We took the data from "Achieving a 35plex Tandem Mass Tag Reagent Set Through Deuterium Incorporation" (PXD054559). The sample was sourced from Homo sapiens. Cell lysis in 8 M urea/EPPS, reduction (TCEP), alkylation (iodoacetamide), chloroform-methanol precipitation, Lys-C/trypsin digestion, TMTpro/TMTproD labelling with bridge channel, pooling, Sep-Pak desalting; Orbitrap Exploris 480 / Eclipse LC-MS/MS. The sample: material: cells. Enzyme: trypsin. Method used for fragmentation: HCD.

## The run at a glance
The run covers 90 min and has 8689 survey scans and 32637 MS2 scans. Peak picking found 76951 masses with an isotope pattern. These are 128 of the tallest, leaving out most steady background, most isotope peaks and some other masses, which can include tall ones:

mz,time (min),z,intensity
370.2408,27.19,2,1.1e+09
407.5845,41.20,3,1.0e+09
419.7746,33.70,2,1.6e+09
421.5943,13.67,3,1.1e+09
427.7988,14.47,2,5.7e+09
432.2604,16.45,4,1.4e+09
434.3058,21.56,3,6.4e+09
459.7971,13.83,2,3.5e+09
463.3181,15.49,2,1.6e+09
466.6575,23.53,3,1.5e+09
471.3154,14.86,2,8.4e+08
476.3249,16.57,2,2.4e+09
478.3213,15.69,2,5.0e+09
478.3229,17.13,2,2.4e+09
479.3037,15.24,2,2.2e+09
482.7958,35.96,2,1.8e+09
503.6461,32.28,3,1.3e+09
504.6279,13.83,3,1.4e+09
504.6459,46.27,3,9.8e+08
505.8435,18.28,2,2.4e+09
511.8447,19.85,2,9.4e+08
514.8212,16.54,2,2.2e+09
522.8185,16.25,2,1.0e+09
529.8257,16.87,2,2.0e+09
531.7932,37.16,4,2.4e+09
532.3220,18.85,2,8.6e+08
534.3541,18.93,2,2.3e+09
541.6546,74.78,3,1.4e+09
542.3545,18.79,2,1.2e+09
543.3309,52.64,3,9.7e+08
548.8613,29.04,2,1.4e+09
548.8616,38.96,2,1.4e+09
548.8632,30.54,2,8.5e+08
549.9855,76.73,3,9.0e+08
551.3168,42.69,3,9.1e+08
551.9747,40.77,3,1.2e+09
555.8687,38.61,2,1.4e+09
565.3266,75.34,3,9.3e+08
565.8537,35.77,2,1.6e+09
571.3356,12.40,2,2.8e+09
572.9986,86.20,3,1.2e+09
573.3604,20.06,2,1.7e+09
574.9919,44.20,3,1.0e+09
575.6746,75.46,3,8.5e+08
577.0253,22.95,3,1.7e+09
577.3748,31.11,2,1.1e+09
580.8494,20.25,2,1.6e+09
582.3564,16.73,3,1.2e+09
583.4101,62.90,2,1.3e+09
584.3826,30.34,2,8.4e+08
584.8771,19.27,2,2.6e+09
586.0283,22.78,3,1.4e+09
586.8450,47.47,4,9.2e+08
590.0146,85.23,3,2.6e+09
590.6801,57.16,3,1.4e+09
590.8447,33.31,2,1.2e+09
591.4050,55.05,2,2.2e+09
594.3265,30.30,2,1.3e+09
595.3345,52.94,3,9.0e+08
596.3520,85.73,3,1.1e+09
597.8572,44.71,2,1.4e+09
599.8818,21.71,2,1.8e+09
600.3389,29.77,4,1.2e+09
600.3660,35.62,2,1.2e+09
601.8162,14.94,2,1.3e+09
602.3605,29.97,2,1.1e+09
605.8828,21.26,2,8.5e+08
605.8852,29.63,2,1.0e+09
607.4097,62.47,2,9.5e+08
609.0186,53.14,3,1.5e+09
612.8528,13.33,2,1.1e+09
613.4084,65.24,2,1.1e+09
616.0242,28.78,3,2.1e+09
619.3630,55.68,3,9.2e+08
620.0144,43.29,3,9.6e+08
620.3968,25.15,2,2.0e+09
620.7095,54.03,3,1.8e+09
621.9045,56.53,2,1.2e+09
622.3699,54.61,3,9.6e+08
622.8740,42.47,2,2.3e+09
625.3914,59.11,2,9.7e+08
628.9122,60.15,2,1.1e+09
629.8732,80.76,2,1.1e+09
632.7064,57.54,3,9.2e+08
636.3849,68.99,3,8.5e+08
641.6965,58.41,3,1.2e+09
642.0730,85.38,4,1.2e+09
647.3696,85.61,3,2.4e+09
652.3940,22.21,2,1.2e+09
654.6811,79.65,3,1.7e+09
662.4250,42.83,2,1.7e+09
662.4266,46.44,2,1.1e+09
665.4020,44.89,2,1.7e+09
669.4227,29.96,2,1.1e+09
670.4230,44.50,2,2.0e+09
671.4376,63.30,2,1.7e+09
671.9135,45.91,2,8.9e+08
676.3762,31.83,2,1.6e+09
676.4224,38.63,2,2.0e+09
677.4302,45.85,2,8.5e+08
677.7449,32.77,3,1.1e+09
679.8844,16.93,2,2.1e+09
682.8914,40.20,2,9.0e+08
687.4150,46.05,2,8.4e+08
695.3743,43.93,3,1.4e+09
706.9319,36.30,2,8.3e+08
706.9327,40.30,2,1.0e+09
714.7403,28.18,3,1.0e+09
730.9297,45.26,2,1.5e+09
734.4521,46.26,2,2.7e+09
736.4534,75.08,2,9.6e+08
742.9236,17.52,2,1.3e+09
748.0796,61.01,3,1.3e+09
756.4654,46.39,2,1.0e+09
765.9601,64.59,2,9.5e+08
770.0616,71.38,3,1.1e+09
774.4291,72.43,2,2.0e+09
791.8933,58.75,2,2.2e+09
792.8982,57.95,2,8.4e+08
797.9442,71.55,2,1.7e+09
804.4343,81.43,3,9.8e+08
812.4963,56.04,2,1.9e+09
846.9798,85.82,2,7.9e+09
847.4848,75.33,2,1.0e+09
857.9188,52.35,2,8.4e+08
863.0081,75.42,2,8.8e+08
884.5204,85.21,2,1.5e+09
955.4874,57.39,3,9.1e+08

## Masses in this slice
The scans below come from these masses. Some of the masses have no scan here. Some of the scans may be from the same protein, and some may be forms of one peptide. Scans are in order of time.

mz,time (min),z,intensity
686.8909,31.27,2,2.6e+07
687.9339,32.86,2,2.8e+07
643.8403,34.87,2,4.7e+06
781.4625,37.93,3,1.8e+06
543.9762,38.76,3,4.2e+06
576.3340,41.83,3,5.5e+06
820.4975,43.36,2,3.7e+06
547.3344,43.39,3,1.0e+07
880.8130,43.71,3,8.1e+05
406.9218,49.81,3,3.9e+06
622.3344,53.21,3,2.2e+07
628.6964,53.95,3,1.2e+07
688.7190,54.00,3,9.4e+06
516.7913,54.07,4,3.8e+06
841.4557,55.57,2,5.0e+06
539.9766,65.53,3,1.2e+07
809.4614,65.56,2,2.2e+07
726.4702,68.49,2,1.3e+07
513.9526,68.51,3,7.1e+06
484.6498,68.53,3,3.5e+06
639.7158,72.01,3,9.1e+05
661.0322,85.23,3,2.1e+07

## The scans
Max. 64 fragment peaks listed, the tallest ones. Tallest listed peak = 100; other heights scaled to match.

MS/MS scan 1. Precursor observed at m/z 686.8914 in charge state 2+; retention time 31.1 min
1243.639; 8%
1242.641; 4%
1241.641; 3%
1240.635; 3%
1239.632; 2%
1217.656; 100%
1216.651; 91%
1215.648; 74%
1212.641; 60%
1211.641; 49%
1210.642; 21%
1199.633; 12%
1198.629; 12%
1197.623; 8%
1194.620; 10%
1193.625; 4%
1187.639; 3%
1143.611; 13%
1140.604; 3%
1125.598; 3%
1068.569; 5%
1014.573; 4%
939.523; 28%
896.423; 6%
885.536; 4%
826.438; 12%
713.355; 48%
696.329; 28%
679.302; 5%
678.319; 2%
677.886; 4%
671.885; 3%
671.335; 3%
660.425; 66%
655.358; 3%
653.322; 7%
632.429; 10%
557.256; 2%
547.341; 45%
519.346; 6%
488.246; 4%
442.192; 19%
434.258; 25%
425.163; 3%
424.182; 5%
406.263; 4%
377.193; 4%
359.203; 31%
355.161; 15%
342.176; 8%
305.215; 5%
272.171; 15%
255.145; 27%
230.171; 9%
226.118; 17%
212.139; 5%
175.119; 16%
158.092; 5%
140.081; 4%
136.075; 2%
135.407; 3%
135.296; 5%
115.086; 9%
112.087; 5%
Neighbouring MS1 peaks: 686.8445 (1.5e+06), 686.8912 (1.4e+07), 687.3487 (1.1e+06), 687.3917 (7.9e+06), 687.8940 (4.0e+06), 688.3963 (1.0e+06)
Best candidate: (+304.21)-ELIPQESPR [99%]
Protein: Splicing factor ESS-2 homolog (ESS2, Q96DF8)
Labelled peaks: 112.087 -> imm R-NH3, 158.092 -> y1-NH3, 175.119 -> y1, 255.145 -> y2-NH3, 272.171 -> y2, 305.215 -> whole tag, 342.176 -> y3-NH3, 355.161 -> internal PQE, 359.203 -> y3, 406.263 -> a1, 434.258 -> b1, 442.192 -> internal PQES, 488.246 -> y4, 519.346 -> a2, 547.341 -> b2, 632.429 -> a3, 660.425 -> b3, 677.886 -> prec-H2O^2+, 696.329 -> y6-NH3, 713.355 -> y6, 826.438 -> y7, 885.536 -> b5, 939.523 -> y8, 1014.573 -> b6

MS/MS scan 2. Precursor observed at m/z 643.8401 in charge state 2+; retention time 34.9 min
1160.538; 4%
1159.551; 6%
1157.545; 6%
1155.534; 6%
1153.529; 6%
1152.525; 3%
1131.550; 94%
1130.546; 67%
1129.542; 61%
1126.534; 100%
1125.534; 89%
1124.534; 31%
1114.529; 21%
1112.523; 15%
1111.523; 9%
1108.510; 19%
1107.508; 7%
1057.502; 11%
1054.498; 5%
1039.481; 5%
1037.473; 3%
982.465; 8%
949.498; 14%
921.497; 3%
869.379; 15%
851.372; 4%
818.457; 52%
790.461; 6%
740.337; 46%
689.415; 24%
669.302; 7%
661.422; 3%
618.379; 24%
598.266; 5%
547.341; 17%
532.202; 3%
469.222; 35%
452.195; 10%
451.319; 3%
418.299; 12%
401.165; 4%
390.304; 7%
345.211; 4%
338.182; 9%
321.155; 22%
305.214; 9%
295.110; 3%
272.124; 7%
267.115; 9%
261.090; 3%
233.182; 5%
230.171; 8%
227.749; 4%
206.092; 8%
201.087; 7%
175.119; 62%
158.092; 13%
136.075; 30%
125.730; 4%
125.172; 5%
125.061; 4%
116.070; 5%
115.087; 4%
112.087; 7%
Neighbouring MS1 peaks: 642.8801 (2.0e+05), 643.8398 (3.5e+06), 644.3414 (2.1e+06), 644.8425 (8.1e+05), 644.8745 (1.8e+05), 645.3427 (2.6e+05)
Best candidate: (+304.21)-LEAAEMYR [99%]
Protein: Uridine 5'-monophosphate synthase (UMPS, P11172)
Labelled peaks: 112.087 -> imm R-NH3, 136.075 -> imm Y, 158.092 -> y1-NH3, 175.119 -> y1, 272.124 -> internal EAA, 305.214 -> whole tag, 321.155 -> y2-NH3, 338.182 -> y2, 390.304 -> a1, 401.165 -> internal EAAE, 418.299 -> b1, 452.195 -> y3-NH3, 469.222 -> y3, 547.341 -> b2, 598.266 -> y4, 618.379 -> b3, 661.422 -> a4, 669.302 -> y5, 689.415 -> b4, 740.337 -> y6, 790.461 -> a5, 818.457 -> b5, 851.372 -> y7-H2O, 869.379 -> y7, 921.497 -> a6, 949.498 -> b6

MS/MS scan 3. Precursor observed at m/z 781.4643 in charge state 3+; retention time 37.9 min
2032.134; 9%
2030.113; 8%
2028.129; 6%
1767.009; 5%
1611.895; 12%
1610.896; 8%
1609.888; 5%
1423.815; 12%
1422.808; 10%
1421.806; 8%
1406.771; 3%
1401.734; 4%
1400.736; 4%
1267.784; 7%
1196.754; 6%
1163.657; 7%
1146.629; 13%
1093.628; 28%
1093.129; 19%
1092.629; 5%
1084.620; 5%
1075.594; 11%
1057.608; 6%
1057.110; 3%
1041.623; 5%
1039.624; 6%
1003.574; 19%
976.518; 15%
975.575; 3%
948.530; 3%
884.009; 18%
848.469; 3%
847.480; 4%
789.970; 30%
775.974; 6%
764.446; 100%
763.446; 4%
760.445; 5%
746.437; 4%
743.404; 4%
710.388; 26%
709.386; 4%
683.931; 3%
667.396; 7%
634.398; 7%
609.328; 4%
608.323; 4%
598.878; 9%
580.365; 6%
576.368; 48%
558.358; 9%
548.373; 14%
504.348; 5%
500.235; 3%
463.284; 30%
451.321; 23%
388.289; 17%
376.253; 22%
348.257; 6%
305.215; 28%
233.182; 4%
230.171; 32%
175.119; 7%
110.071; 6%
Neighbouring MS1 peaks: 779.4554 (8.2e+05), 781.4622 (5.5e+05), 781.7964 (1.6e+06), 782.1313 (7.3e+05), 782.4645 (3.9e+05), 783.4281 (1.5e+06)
Best candidate: (+304.21)-ASLPSSEVAK(+304.21)PSEK(+304.21) [99%]
Protein: Zinc finger transcription factor Trps1 (TRPS1, Q9UHF7)
Labelled peaks: 305.215 -> whole tag, 348.257 -> a1, 376.253 -> b1, 451.321 -> y1, 463.284 -> b2, 500.235 -> internal PSSEV, 504.348 -> internal AK(+304.21), 548.373 -> a3, 558.358 -> b3-H2O, 576.368 -> b3, 580.365 -> y2, 598.878 -> y5^2+, 634.398 -> y6^2+, 667.396 -> y3, 683.931 -> y7^2+, 746.437 -> y4-H2O, 760.445 -> b5, 764.446 -> y4, 789.970 -> b10^2+, 847.480 -> b6, 884.009 -> y11^2+, 948.530 -> a7, 976.518 -> b7, 1075.594 -> b8, 1146.629 -> b9, 1196.754 -> y5, 1267.784 -> y6, 1767.009 -> y11

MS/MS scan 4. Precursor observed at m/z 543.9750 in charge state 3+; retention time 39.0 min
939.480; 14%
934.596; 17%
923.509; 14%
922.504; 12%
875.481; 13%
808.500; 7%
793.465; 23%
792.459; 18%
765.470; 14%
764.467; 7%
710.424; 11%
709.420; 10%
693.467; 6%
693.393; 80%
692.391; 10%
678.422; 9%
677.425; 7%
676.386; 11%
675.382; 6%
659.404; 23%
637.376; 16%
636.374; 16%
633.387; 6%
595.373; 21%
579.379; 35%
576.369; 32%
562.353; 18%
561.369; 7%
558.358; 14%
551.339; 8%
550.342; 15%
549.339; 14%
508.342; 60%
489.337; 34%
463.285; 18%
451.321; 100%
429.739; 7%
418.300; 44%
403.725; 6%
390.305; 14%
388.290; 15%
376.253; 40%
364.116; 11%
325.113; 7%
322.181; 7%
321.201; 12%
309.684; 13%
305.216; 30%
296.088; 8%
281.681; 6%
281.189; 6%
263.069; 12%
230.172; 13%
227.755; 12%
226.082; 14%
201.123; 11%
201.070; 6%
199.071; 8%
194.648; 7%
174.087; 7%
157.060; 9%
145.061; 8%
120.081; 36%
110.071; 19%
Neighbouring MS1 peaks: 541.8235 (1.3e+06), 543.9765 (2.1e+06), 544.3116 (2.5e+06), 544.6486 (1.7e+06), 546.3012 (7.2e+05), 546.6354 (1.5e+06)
Best candidate: (+304.21)-LMSGVENSGK(+304.21) [99%]
Protein: Activating signal cointegrator 1 (TRIP4, Q15650)
Labelled peaks: 305.216 -> whole tag, 390.305 -> a1, 418.300 -> b1, 451.321 -> y1, 508.342 -> y2, 549.339 -> b2, 595.373 -> y3, 636.374 -> b3, 675.382 -> b4-H2O, 692.391 -> y4-NH3, 693.393 -> b4, 709.420 -> y4, 764.467 -> a5, 792.459 -> b5

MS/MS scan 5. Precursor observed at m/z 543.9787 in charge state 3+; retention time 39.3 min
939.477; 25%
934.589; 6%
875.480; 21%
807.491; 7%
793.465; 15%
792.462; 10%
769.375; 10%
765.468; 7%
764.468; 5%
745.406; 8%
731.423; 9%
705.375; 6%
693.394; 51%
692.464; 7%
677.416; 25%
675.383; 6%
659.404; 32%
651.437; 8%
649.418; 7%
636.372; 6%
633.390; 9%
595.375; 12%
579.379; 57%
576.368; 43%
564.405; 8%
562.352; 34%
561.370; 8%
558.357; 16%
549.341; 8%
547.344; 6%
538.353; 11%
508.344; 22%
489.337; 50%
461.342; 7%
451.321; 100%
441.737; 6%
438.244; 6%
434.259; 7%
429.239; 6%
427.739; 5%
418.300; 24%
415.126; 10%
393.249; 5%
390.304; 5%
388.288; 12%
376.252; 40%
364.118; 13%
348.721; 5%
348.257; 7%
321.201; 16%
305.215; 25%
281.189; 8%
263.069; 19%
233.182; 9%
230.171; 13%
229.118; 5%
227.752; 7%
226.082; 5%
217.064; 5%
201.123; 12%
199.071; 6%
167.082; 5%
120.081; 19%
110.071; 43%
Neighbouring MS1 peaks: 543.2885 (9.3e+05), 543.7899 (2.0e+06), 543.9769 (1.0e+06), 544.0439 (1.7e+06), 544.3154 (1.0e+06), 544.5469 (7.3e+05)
The same precursor as scan 4 and at about the same time. Recurring here: scan 4's b1, b2, b3, b4, b5, y1, y2 and y3.
Best candidate: (+304.21)-LMSGVENSGK(+304.21) [99%]
Protein: Activating signal cointegrator 1 (TRIP4, Q15650)
Labelled peaks: 305.215 -> whole tag, 390.304 -> a1, 418.300 -> b1, 451.321 -> y1, 508.344 -> y2, 549.341 -> b2, 595.375 -> y3, 636.372 -> b3, 675.383 -> b4-H2O, 693.394 -> b4, 764.468 -> a5, 792.462 -> b5

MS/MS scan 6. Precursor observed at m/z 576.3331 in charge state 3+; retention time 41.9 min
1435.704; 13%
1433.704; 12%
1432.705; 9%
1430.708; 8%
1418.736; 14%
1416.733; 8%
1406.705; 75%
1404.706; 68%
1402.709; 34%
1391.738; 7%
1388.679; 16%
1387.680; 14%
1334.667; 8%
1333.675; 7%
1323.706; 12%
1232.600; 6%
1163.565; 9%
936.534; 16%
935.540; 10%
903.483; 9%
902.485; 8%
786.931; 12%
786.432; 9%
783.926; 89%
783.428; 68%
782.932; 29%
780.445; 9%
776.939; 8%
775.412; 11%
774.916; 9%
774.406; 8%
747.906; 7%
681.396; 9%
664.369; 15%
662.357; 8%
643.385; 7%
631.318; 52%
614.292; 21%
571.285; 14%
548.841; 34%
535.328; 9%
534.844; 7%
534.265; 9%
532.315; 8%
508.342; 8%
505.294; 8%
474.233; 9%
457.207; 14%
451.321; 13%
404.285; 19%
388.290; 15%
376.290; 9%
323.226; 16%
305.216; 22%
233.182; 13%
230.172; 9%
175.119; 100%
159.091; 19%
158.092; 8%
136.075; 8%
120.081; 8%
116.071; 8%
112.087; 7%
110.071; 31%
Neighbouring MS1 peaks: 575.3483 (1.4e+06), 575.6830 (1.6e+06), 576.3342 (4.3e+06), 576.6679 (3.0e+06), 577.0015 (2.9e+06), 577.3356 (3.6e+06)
Best candidate: (+304.21)-VMEK(+304.21)PPFDR [99%]
Protein: Rho GTPase-activating protein 18 (ARHGAP18, Q8N392)
Labelled peaks: 112.087 -> imm R-NH3, 120.081 -> imm F, 158.092 -> y1-NH3, 175.119 -> y1, 305.216 -> whole tag, 376.290 -> a1, 404.285 -> b1, 457.207 -> internal PPFD, 532.315 -> y6^2+, 534.265 -> y4, 535.328 -> b2, 548.841 -> b4^2+, 614.292 -> y5-NH3, 631.318 -> y5, 662.357 -> y8^2+, 664.369 -> b3, 776.939 -> b8^2+, 1323.706 -> y8

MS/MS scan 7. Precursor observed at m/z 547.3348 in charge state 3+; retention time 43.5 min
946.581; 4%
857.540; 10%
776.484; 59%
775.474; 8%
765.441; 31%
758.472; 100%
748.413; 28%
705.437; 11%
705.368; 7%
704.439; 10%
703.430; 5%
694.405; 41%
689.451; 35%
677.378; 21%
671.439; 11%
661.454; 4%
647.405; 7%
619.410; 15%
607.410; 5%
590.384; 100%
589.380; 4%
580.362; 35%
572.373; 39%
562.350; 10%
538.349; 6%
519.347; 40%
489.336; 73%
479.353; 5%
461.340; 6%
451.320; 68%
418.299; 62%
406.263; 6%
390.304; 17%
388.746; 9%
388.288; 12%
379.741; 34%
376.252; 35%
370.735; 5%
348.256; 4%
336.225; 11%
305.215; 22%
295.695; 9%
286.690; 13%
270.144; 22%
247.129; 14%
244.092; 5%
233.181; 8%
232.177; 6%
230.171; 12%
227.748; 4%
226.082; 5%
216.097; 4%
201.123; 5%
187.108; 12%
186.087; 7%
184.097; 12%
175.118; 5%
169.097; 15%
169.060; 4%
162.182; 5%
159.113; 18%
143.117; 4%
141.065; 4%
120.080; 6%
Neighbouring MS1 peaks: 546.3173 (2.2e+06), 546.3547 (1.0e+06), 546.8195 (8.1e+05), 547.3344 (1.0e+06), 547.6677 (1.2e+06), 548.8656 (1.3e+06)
Best candidate: (+304.21)-AITVSVANEK(+304.21) [99%]
Protein: Kinesin-like protein KIF23 (KIF23, Q02241)
Labelled peaks: 159.113 -> internal VS-CO, 169.097 -> internal VS-H2O, 186.087 -> internal AN, 187.108 -> internal VS, 201.123 -> internal TV, 216.097 -> internal NE-CO, 226.082 -> internal NE-H2O, 244.092 -> internal NE, 305.215 -> whole tag, 348.256 -> a1, 376.252 -> b1, 451.320 -> y1, 461.340 -> a2, 489.336 -> b2, 562.350 -> y2-H2O, 572.373 -> b3-H2O, 580.362 -> y2, 590.384 -> b3, 661.454 -> a4, 671.439 -> b4-H2O, 677.378 -> y3-NH3, 689.451 -> b4, 694.405 -> y3, 748.413 -> y4-NH3, 758.472 -> b5-H2O, 765.441 -> y4, 776.484 -> b5, 857.540 -> b6-H2O, 946.581 -> b7

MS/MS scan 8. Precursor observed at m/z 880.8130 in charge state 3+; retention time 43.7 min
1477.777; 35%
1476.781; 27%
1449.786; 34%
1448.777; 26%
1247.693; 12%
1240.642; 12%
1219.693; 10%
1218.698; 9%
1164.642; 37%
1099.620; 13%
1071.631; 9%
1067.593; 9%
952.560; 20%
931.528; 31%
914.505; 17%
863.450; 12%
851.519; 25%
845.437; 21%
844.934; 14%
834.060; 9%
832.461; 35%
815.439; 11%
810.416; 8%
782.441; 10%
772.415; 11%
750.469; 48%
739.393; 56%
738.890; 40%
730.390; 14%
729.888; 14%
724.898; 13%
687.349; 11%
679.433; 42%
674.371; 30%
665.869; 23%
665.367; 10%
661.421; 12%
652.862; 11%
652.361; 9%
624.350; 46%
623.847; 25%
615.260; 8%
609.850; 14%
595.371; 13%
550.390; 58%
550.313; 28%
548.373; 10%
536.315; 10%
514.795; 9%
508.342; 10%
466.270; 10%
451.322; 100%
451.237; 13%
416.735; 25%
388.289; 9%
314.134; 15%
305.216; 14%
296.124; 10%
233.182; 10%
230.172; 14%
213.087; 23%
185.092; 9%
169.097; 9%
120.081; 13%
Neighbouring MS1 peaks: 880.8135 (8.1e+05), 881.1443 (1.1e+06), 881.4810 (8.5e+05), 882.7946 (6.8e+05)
Best candidate: (+304.21)-NRQEVPAFTEPDTTAEVK(+304.21) [99%]
Protein: Activating signal cointegrator 1 (TRIP4, Q15650)
Labelled peaks: 120.081 -> imm F, 169.097 -> internal PA, 185.092 -> internal PD-CO, 213.087 -> internal PD, 296.124 -> internal PDT-H2O, 305.216 -> whole tag, 314.134 -> internal PDT, 416.735 -> b4^2+, 451.322 -> y1, 466.270 -> b5^2+, 514.795 -> b6^2+, 550.313 -> b7^2+, 550.390 -> y2, 615.260 -> internal PDTTAE, 623.847 -> b8^2+, 661.421 -> y3-H2O, 665.367 -> b9-H2O^2+, 674.371 -> b9^2+, 679.433 -> y3, 729.888 -> b10-H2O^2+, 730.390 -> b10-H2O^2+ isotope, 738.890 -> b10^2+, 739.393 -> b10^2+ isotope, 750.469 -> y4, 815.439 -> b4-NH3, 832.461 -> b4, 844.934 -> b12^2+, 845.437 -> b12^2+ isotope, 851.519 -> y5, 914.505 -> b5-NH3, 931.528 -> b5, 952.560 -> y6, 1067.593 -> y7, 1071.631 -> a7, 1099.620 -> b7, 1164.642 -> y8, 1448.777 -> a10, 1449.786 -> a10 isotope, 1476.781 -> b10, 1477.777 -> b10 isotope

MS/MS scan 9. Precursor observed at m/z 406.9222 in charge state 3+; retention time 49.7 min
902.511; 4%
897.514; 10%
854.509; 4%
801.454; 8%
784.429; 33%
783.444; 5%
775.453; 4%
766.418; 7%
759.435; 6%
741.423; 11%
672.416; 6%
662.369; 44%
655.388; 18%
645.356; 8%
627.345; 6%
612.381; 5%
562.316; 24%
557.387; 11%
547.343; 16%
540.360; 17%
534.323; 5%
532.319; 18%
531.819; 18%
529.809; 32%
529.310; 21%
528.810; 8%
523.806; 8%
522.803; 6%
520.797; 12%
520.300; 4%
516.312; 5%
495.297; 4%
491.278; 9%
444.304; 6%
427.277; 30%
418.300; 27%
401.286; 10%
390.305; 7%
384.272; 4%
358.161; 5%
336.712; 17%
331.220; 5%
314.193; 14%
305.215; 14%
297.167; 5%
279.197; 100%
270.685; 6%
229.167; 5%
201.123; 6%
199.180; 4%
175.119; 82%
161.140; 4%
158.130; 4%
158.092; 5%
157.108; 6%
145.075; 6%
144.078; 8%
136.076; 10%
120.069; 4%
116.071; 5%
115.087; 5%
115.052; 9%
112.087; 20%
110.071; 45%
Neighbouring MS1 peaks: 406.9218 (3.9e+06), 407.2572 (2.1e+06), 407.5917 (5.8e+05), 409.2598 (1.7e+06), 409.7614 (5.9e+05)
Best candidate: (+304.21)-LEDILRR [50%] / (+304.21)-IEDLLRR [50%]
I/L variants: identical fragment masses.
Protein: N-alpha-acetyltransferase 16, NatA auxiliary subunit (NAA16, Q6N069) (or a close relative)
Labelled peaks, assuming the first: 112.087 -> imm R-NH3, 157.108 -> y1-H2O, 158.092 -> y1-NH3, 175.119 -> y1, 270.685 -> y4-NH3^2+, 279.197 -> y4^2+, 305.215 -> whole tag, 314.193 -> y2-NH3, 331.220 -> y2, 336.712 -> y5^2+, 358.161 -> internal EDI, 390.305 -> a1, 418.300 -> b1, 427.277 -> y3-NH3, 444.304 -> y3, 540.360 -> y4-NH3, 547.343 -> b2, 557.387 -> y4, 655.388 -> y5-NH3, 662.369 -> b3, 672.416 -> y5, 775.453 -> b4, 783.444 -> y6-H2O, 784.429 -> y6-NH3, 801.454 -> y6

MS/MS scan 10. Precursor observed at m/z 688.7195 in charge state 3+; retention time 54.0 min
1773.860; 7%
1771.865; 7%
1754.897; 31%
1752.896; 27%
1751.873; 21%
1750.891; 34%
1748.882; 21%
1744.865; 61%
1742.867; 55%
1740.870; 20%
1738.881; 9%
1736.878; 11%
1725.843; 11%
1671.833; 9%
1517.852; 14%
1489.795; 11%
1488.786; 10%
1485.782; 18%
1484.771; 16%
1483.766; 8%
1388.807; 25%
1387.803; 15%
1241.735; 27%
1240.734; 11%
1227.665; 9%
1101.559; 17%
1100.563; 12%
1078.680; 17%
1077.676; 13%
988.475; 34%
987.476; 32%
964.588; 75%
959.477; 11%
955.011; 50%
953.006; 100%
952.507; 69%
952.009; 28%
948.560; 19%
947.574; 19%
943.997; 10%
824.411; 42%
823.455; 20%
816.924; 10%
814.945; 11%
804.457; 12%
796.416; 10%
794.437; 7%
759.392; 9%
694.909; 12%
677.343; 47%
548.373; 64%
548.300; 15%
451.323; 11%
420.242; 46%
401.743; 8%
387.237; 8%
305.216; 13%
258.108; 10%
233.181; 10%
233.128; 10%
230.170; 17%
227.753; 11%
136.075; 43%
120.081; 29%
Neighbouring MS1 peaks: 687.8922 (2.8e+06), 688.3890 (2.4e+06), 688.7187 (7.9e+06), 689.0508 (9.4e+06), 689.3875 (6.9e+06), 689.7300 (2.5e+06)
Best candidate: (+304.21)-DQEFYIPYRPK(+304.21) [99%]
Protein: ATP-dependent RNA helicase DDX54 (DDX54, Q8TDD1)
Labelled peaks: 120.081 -> imm F, 136.075 -> imm Y, 305.216 -> whole tag, 420.242 -> b1, 451.323 -> y1, 548.300 -> b2, 548.373 -> y2, 677.343 -> b3, 796.416 -> a4, 824.411 -> b4, 959.477 -> a5, 964.588 -> y5, 987.476 -> b5, 988.475 -> b5 isotope, 1077.676 -> y6, 1078.680 -> y6 isotope, 1100.563 -> b6, 1240.734 -> y7, 1387.803 -> y8, 1388.807 -> y8 isotope

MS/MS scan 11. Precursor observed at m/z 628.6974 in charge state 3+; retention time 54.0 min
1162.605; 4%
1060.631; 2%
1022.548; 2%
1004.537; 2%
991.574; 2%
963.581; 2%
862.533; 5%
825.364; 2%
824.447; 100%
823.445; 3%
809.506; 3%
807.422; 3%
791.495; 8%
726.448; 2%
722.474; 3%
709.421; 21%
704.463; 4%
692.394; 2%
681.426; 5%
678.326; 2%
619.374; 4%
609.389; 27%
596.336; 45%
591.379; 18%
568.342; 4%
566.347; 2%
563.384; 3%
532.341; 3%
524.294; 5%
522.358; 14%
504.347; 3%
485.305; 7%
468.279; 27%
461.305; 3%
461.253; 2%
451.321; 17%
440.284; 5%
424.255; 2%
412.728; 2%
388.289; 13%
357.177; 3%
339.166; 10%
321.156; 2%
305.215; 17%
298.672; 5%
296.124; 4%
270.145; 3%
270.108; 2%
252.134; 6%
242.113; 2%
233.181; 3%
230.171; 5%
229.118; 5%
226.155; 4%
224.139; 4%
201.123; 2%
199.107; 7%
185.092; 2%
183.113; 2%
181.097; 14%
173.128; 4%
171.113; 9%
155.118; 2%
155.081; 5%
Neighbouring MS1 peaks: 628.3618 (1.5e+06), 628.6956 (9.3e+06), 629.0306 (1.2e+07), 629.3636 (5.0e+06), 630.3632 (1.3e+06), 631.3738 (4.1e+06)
Best candidate: (+304.21)-YQLDPTAS(-18.01)ISAK(+304.21) [80%]
Protein: Non-selective voltage-gated ion channel VDAC2 (VDAC2, P45880), if the peptide is right
Labelled peaks: 155.118 -> internal S(-18.01)I-CO, 171.113 -> internal PT-CO, 173.128 -> internal IS-CO, 181.097 -> internal PT-H2O, 183.113 -> internal S(-18.01)I, 199.107 -> internal PT, 201.123 -> internal IS, 229.118 -> internal LD, 242.113 -> internal TAS(-18.01), 252.134 -> internal PTA-H2O, 270.145 -> internal PTA, 305.215 -> whole tag, 339.166 -> internal PTAS(-18.01), 357.177 -> internal QLD, 440.284 -> a1, 451.321 -> y1, 468.279 -> b1, 504.347 -> y2-H2O, 522.358 -> y2, 568.342 -> a2, 591.379 -> y3-H2O, 596.336 -> b2, 609.389 -> y3, 681.426 -> a3, 692.394 -> b3-NH3, 704.463 -> y4-H2O, 709.421 -> b3, 722.474 -> y4, 791.495 -> y5, 807.422 -> b4-NH3, 824.447 -> b4, 862.533 -> y6, 963.581 -> y7, 1004.537 -> b6-H2O, 1022.548 -> b6, 1060.631 -> y8, 1162.605 -> b8

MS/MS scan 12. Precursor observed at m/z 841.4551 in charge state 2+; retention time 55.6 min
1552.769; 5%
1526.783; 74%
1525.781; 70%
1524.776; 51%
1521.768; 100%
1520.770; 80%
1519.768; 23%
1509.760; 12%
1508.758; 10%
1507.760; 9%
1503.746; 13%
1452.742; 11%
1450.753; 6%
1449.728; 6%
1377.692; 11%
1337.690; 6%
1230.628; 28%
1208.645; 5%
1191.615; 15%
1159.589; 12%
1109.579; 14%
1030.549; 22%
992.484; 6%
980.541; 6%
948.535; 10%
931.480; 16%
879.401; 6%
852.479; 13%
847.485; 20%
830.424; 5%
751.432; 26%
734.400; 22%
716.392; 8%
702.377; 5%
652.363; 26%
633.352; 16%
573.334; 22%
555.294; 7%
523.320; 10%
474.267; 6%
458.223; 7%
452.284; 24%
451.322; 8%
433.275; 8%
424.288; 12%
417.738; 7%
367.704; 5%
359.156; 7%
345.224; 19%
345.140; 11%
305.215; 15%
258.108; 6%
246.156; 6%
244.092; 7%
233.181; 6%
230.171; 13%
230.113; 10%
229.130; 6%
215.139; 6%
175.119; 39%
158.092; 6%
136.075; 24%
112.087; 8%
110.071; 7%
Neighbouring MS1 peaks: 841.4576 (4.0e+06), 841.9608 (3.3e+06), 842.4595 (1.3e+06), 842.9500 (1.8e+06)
Best candidate: (+304.21)-FAEVTQEVEVAR [99%]
Protein: Kinesin-like protein KIF23 (KIF23, Q02241)
Labelled peaks: 112.087 -> imm R-NH3, 158.092 -> y1-NH3, 175.119 -> y1, 229.130 -> y2-NH3, 246.156 -> y2, 305.215 -> whole tag, 345.224 -> y3, 359.156 -> internal TQE, 424.288 -> a1, 452.284 -> b1, 458.223 -> internal EVTQ, 474.267 -> y4, 523.320 -> b2, 573.334 -> y5, 652.363 -> b3, 702.377 -> y6, 751.432 -> b4, 852.479 -> b5, 931.480 -> y8, 980.541 -> b6, 1030.549 -> y9, 1109.579 -> b7, 1159.589 -> y10, 1191.615 -> b8-NH3, 1208.645 -> b8, 1230.628 -> y11, 1337.690 -> b9

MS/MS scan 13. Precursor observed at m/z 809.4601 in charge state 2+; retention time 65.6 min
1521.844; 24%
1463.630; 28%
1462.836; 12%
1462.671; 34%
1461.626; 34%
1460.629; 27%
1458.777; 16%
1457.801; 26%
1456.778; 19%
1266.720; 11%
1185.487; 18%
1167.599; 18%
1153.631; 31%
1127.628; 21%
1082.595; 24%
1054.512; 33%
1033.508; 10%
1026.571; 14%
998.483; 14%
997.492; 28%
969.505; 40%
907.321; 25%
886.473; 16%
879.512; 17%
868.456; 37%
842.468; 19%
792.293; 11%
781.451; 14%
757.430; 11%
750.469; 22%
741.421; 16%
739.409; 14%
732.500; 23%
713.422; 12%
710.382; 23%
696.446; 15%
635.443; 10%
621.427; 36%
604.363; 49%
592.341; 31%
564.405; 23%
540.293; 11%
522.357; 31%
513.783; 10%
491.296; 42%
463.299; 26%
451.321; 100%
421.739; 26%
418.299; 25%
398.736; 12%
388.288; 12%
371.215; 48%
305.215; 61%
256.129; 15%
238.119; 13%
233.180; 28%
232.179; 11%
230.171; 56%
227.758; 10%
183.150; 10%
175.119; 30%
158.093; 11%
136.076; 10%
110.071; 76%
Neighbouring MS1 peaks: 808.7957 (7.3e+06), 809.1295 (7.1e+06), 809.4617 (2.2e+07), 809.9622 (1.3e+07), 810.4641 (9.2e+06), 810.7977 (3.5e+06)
Best candidate: (+304.21)-WTFEEGIK(+304.21) [99%]
Protein: Pre-mRNA-processing factor 39 (PRPF39, Q86UA1)
Labelled peaks: 305.215 -> whole tag, 451.321 -> y1, 463.299 -> a1, 491.296 -> b1, 564.405 -> y2, 592.341 -> b2, 621.427 -> y3, 739.409 -> b3, 750.469 -> y4, 868.456 -> b4, 879.512 -> y5, 969.505 -> a5, 997.492 -> b5, 1026.571 -> y6, 1054.512 -> b6, 1127.628 -> y7, 1167.599 -> b7

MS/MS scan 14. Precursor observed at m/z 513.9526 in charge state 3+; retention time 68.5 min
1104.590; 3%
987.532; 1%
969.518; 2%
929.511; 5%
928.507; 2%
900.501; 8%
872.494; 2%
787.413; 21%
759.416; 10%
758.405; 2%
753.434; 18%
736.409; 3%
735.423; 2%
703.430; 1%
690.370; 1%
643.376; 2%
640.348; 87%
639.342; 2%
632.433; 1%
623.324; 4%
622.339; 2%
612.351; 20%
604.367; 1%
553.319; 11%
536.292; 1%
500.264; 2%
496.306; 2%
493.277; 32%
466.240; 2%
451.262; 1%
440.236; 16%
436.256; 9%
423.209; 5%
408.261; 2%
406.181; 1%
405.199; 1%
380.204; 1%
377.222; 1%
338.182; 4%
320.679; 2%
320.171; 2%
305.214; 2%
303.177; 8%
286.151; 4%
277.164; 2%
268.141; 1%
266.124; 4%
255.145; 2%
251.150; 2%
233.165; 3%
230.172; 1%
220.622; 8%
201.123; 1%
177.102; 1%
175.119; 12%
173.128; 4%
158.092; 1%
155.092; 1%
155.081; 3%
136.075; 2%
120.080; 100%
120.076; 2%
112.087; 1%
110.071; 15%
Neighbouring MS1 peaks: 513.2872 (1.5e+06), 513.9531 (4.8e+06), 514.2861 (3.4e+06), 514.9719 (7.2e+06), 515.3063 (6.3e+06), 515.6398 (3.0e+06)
Best candidate: (+304.21)-MGFFLSLHQR [99%]
Protein: Protein AAR2 homolog (AAR2, Q9Y312)
Labelled peaks: 110.071 -> imm H, 112.087 -> imm R-NH3, 120.080 -> imm F, 158.092 -> y1-NH3, 173.128 -> internal LS-CO, 175.119 -> y1, 201.123 -> internal LS, 220.622 -> y3^2+, 251.150 -> internal LH, 266.124 -> internal HQ, 277.164 -> y4^2+, 286.151 -> y2-NH3, 303.177 -> y2, 305.214 -> whole tag, 320.171 -> internal SLH-H2O, 320.679 -> y5^2+, 338.182 -> internal SLH, 377.222 -> y6^2+, 408.261 -> a1, 423.209 -> y3-NH3, 436.256 -> b1, 440.236 -> y3, 451.262 -> internal LSLH, 466.240 -> internal SLHQ, 493.277 -> b2, 536.292 -> y4-NH3, 553.319 -> y4, 612.351 -> a3, 622.339 -> b3-H2O, 623.324 -> y5-NH3, 640.348 -> b3, 735.423 -> y6-H2O, 736.409 -> y6-NH3, 753.434 -> y6, 759.416 -> a4, 787.413 -> b4, 900.501 -> b5, 969.518 -> b6-H2O, 987.532 -> b6, 1104.590 -> y9

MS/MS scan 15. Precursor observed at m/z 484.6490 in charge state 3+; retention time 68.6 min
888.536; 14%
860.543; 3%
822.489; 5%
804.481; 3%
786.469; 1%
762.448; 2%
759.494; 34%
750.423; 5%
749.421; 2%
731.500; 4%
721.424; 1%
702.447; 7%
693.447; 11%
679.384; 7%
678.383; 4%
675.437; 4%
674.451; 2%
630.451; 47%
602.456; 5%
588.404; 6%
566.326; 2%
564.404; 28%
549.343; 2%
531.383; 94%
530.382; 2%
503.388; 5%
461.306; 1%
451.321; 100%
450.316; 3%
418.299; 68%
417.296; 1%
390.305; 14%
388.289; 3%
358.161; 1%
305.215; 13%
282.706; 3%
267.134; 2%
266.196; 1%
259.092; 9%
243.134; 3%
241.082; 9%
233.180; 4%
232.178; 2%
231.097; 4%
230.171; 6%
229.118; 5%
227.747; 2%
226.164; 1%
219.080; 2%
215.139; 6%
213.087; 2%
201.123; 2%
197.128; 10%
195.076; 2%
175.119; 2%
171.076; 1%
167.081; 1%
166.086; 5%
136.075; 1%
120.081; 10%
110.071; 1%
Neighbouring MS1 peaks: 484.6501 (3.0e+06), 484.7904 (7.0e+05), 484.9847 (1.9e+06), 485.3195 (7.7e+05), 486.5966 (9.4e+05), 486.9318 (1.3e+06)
Best candidate: (+304.21)-LLVEEIK(+304.21) [90%] / (+304.21)-LLVEELK(+304.21) [5%]
I/L variants: identical fragment masses.
Protein: N-alpha-acetyltransferase 16, NatA auxiliary subunit (NAA16, Q6N069) (or a close relative)
Labelled peaks, assuming the first: 201.123 -> internal VE-CO, 215.139 -> internal EI-CO, 226.164 -> y1^2+, 229.118 -> internal VE, 231.097 -> internal EE-CO, 241.082 -> internal EE-H2O, 243.134 -> internal EI, 259.092 -> internal EE, 282.706 -> y2^2+, 305.215 -> whole tag, 358.161 -> internal VEE, 390.305 -> a1, 418.299 -> b1, 451.321 -> y1, 503.388 -> a2, 531.383 -> b2, 564.404 -> y2, 602.456 -> a3, 630.451 -> b3, 675.437 -> y3-H2O, 693.447 -> y3, 731.500 -> a4, 759.494 -> b4, 804.481 -> y4-H2O, 822.489 -> y4, 860.543 -> a5, 888.536 -> b5

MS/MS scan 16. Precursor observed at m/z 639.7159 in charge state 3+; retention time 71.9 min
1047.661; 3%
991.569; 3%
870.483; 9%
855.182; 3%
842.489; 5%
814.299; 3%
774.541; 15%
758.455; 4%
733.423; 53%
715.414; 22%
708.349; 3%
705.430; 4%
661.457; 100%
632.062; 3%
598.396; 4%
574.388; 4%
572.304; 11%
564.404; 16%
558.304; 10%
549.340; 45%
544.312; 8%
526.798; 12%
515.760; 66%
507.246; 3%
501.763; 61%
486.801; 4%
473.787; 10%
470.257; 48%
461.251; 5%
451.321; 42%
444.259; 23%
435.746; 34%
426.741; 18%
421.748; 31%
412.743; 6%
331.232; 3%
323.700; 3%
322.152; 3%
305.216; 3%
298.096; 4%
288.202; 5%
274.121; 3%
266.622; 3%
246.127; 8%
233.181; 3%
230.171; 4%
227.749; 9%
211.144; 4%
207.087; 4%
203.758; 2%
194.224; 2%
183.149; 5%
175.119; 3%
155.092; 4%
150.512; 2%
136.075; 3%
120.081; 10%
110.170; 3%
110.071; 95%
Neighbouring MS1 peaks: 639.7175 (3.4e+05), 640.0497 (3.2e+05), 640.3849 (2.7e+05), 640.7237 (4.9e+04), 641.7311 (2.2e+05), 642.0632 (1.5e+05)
Best candidate: (+304.21)-MLPSHC(+57.02)LLPLK(+304.21) [99%]
Protein: Mediator of RNA polymerase II transcription subunit 13-like (MED13L, Q71F56)
Labelled peaks: 110.071 -> imm H, 183.149 -> internal LP-CO, 211.144 -> internal LP, 246.127 -> internal C(+57.02)L-CO, 274.121 -> internal C(+57.02)L, 298.096 -> internal HC(+57.02), 305.216 -> whole tag, 322.152 -> internal PSH, 331.232 -> y3^2+, 426.741 -> b5-H2O^2+, 435.746 -> b5^2+, 451.321 -> y1, 515.760 -> b6^2+, 549.340 -> b2, 564.404 -> y2, 572.304 -> b7^2+, 661.457 -> y3, 705.430 -> a4, 708.349 -> internal PSHC(+57.02)LL, 715.414 -> b4-H2O, 733.423 -> b4, 774.541 -> y4, 842.489 -> a5, 870.483 -> b5, 1047.661 -> y6

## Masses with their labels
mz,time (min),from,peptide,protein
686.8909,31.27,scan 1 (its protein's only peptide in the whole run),(+304.21)-ELIPQESPR,ESS2 (rests on one peptide)
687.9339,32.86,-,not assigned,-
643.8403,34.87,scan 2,(+304.21)-LEAAEMYR,UMPS
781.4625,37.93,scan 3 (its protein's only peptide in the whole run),(+304.21)-ASLPSSEVAK(+304.21)PSEK(+304.21),TRPS1 (rests on one peptide)
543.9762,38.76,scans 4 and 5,(+304.21)-LMSGVENSGK(+304.21),TRIP4
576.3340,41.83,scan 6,(+304.21)-VMEK(+304.21)PPFDR,ARHGAP18
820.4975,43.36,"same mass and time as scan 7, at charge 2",(+304.21)-AITVSVANEK(+304.21),KIF23
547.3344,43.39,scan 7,(+304.21)-AITVSVANEK(+304.21),KIF23
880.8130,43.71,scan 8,(+304.21)-NRQEVPAFTEPDTTAEVK(+304.21),TRIP4
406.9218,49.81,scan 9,(+304.21)-LEDILRR (I or L uncertain),NAA16 (or a close relative)
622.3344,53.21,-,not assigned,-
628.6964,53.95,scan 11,(+304.21)-YQLDPTAS(-18.01)ISAK(+304.21) (uncertain),"VDAC2, if the peptide is right"
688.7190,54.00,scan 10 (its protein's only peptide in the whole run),(+304.21)-DQEFYIPYRPK(+304.21),DDX54 (rests on one peptide)
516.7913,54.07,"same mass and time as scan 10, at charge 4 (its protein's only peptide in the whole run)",(+304.21)-DQEFYIPYRPK(+304.21),DDX54 (rests on one peptide)
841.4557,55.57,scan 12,(+304.21)-FAEVTQEVEVAR,KIF23
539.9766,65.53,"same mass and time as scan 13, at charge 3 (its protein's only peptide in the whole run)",(+304.21)-WTFEEGIK(+304.21),PRPF39 (rests on one peptide)
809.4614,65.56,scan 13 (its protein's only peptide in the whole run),(+304.21)-WTFEEGIK(+304.21),PRPF39 (rests on one peptide)
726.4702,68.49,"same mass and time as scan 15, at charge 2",(+304.21)-LLVEEIK(+304.21),NAA16 (or a close relative)
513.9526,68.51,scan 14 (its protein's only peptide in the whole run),(+304.21)-MGFFLSLHQR,AAR2 (rests on one peptide)
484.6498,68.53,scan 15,(+304.21)-LLVEEIK(+304.21),NAA16 (or a close relative)
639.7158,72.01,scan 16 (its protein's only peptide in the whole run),(+304.21)-MLPSHC(+57.02)LLPLK(+304.21),MED13L (rests on one peptide)
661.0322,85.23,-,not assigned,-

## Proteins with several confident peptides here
- Scans 4, 5 and 8: 2 peptides of Activating signal cointegrator 1 (TRIP4, Q15650). These scans cover residues 111-128 and 230-239 of its 581 residues.
- Scans 7 and 12: 2 peptides of Kinesin-like protein KIF23 (KIF23, Q02241). These scans cover residues 429-440 and 841-850 of its 960 residues.
- Scans 9 and 15: 2 peptides of N-alpha-acetyltransferase 16, NatA auxiliary subunit (NAA16, Q6N069). These scans cover residues 224-230 and 544-550 of its 864 residues. Each could also come from a close relative.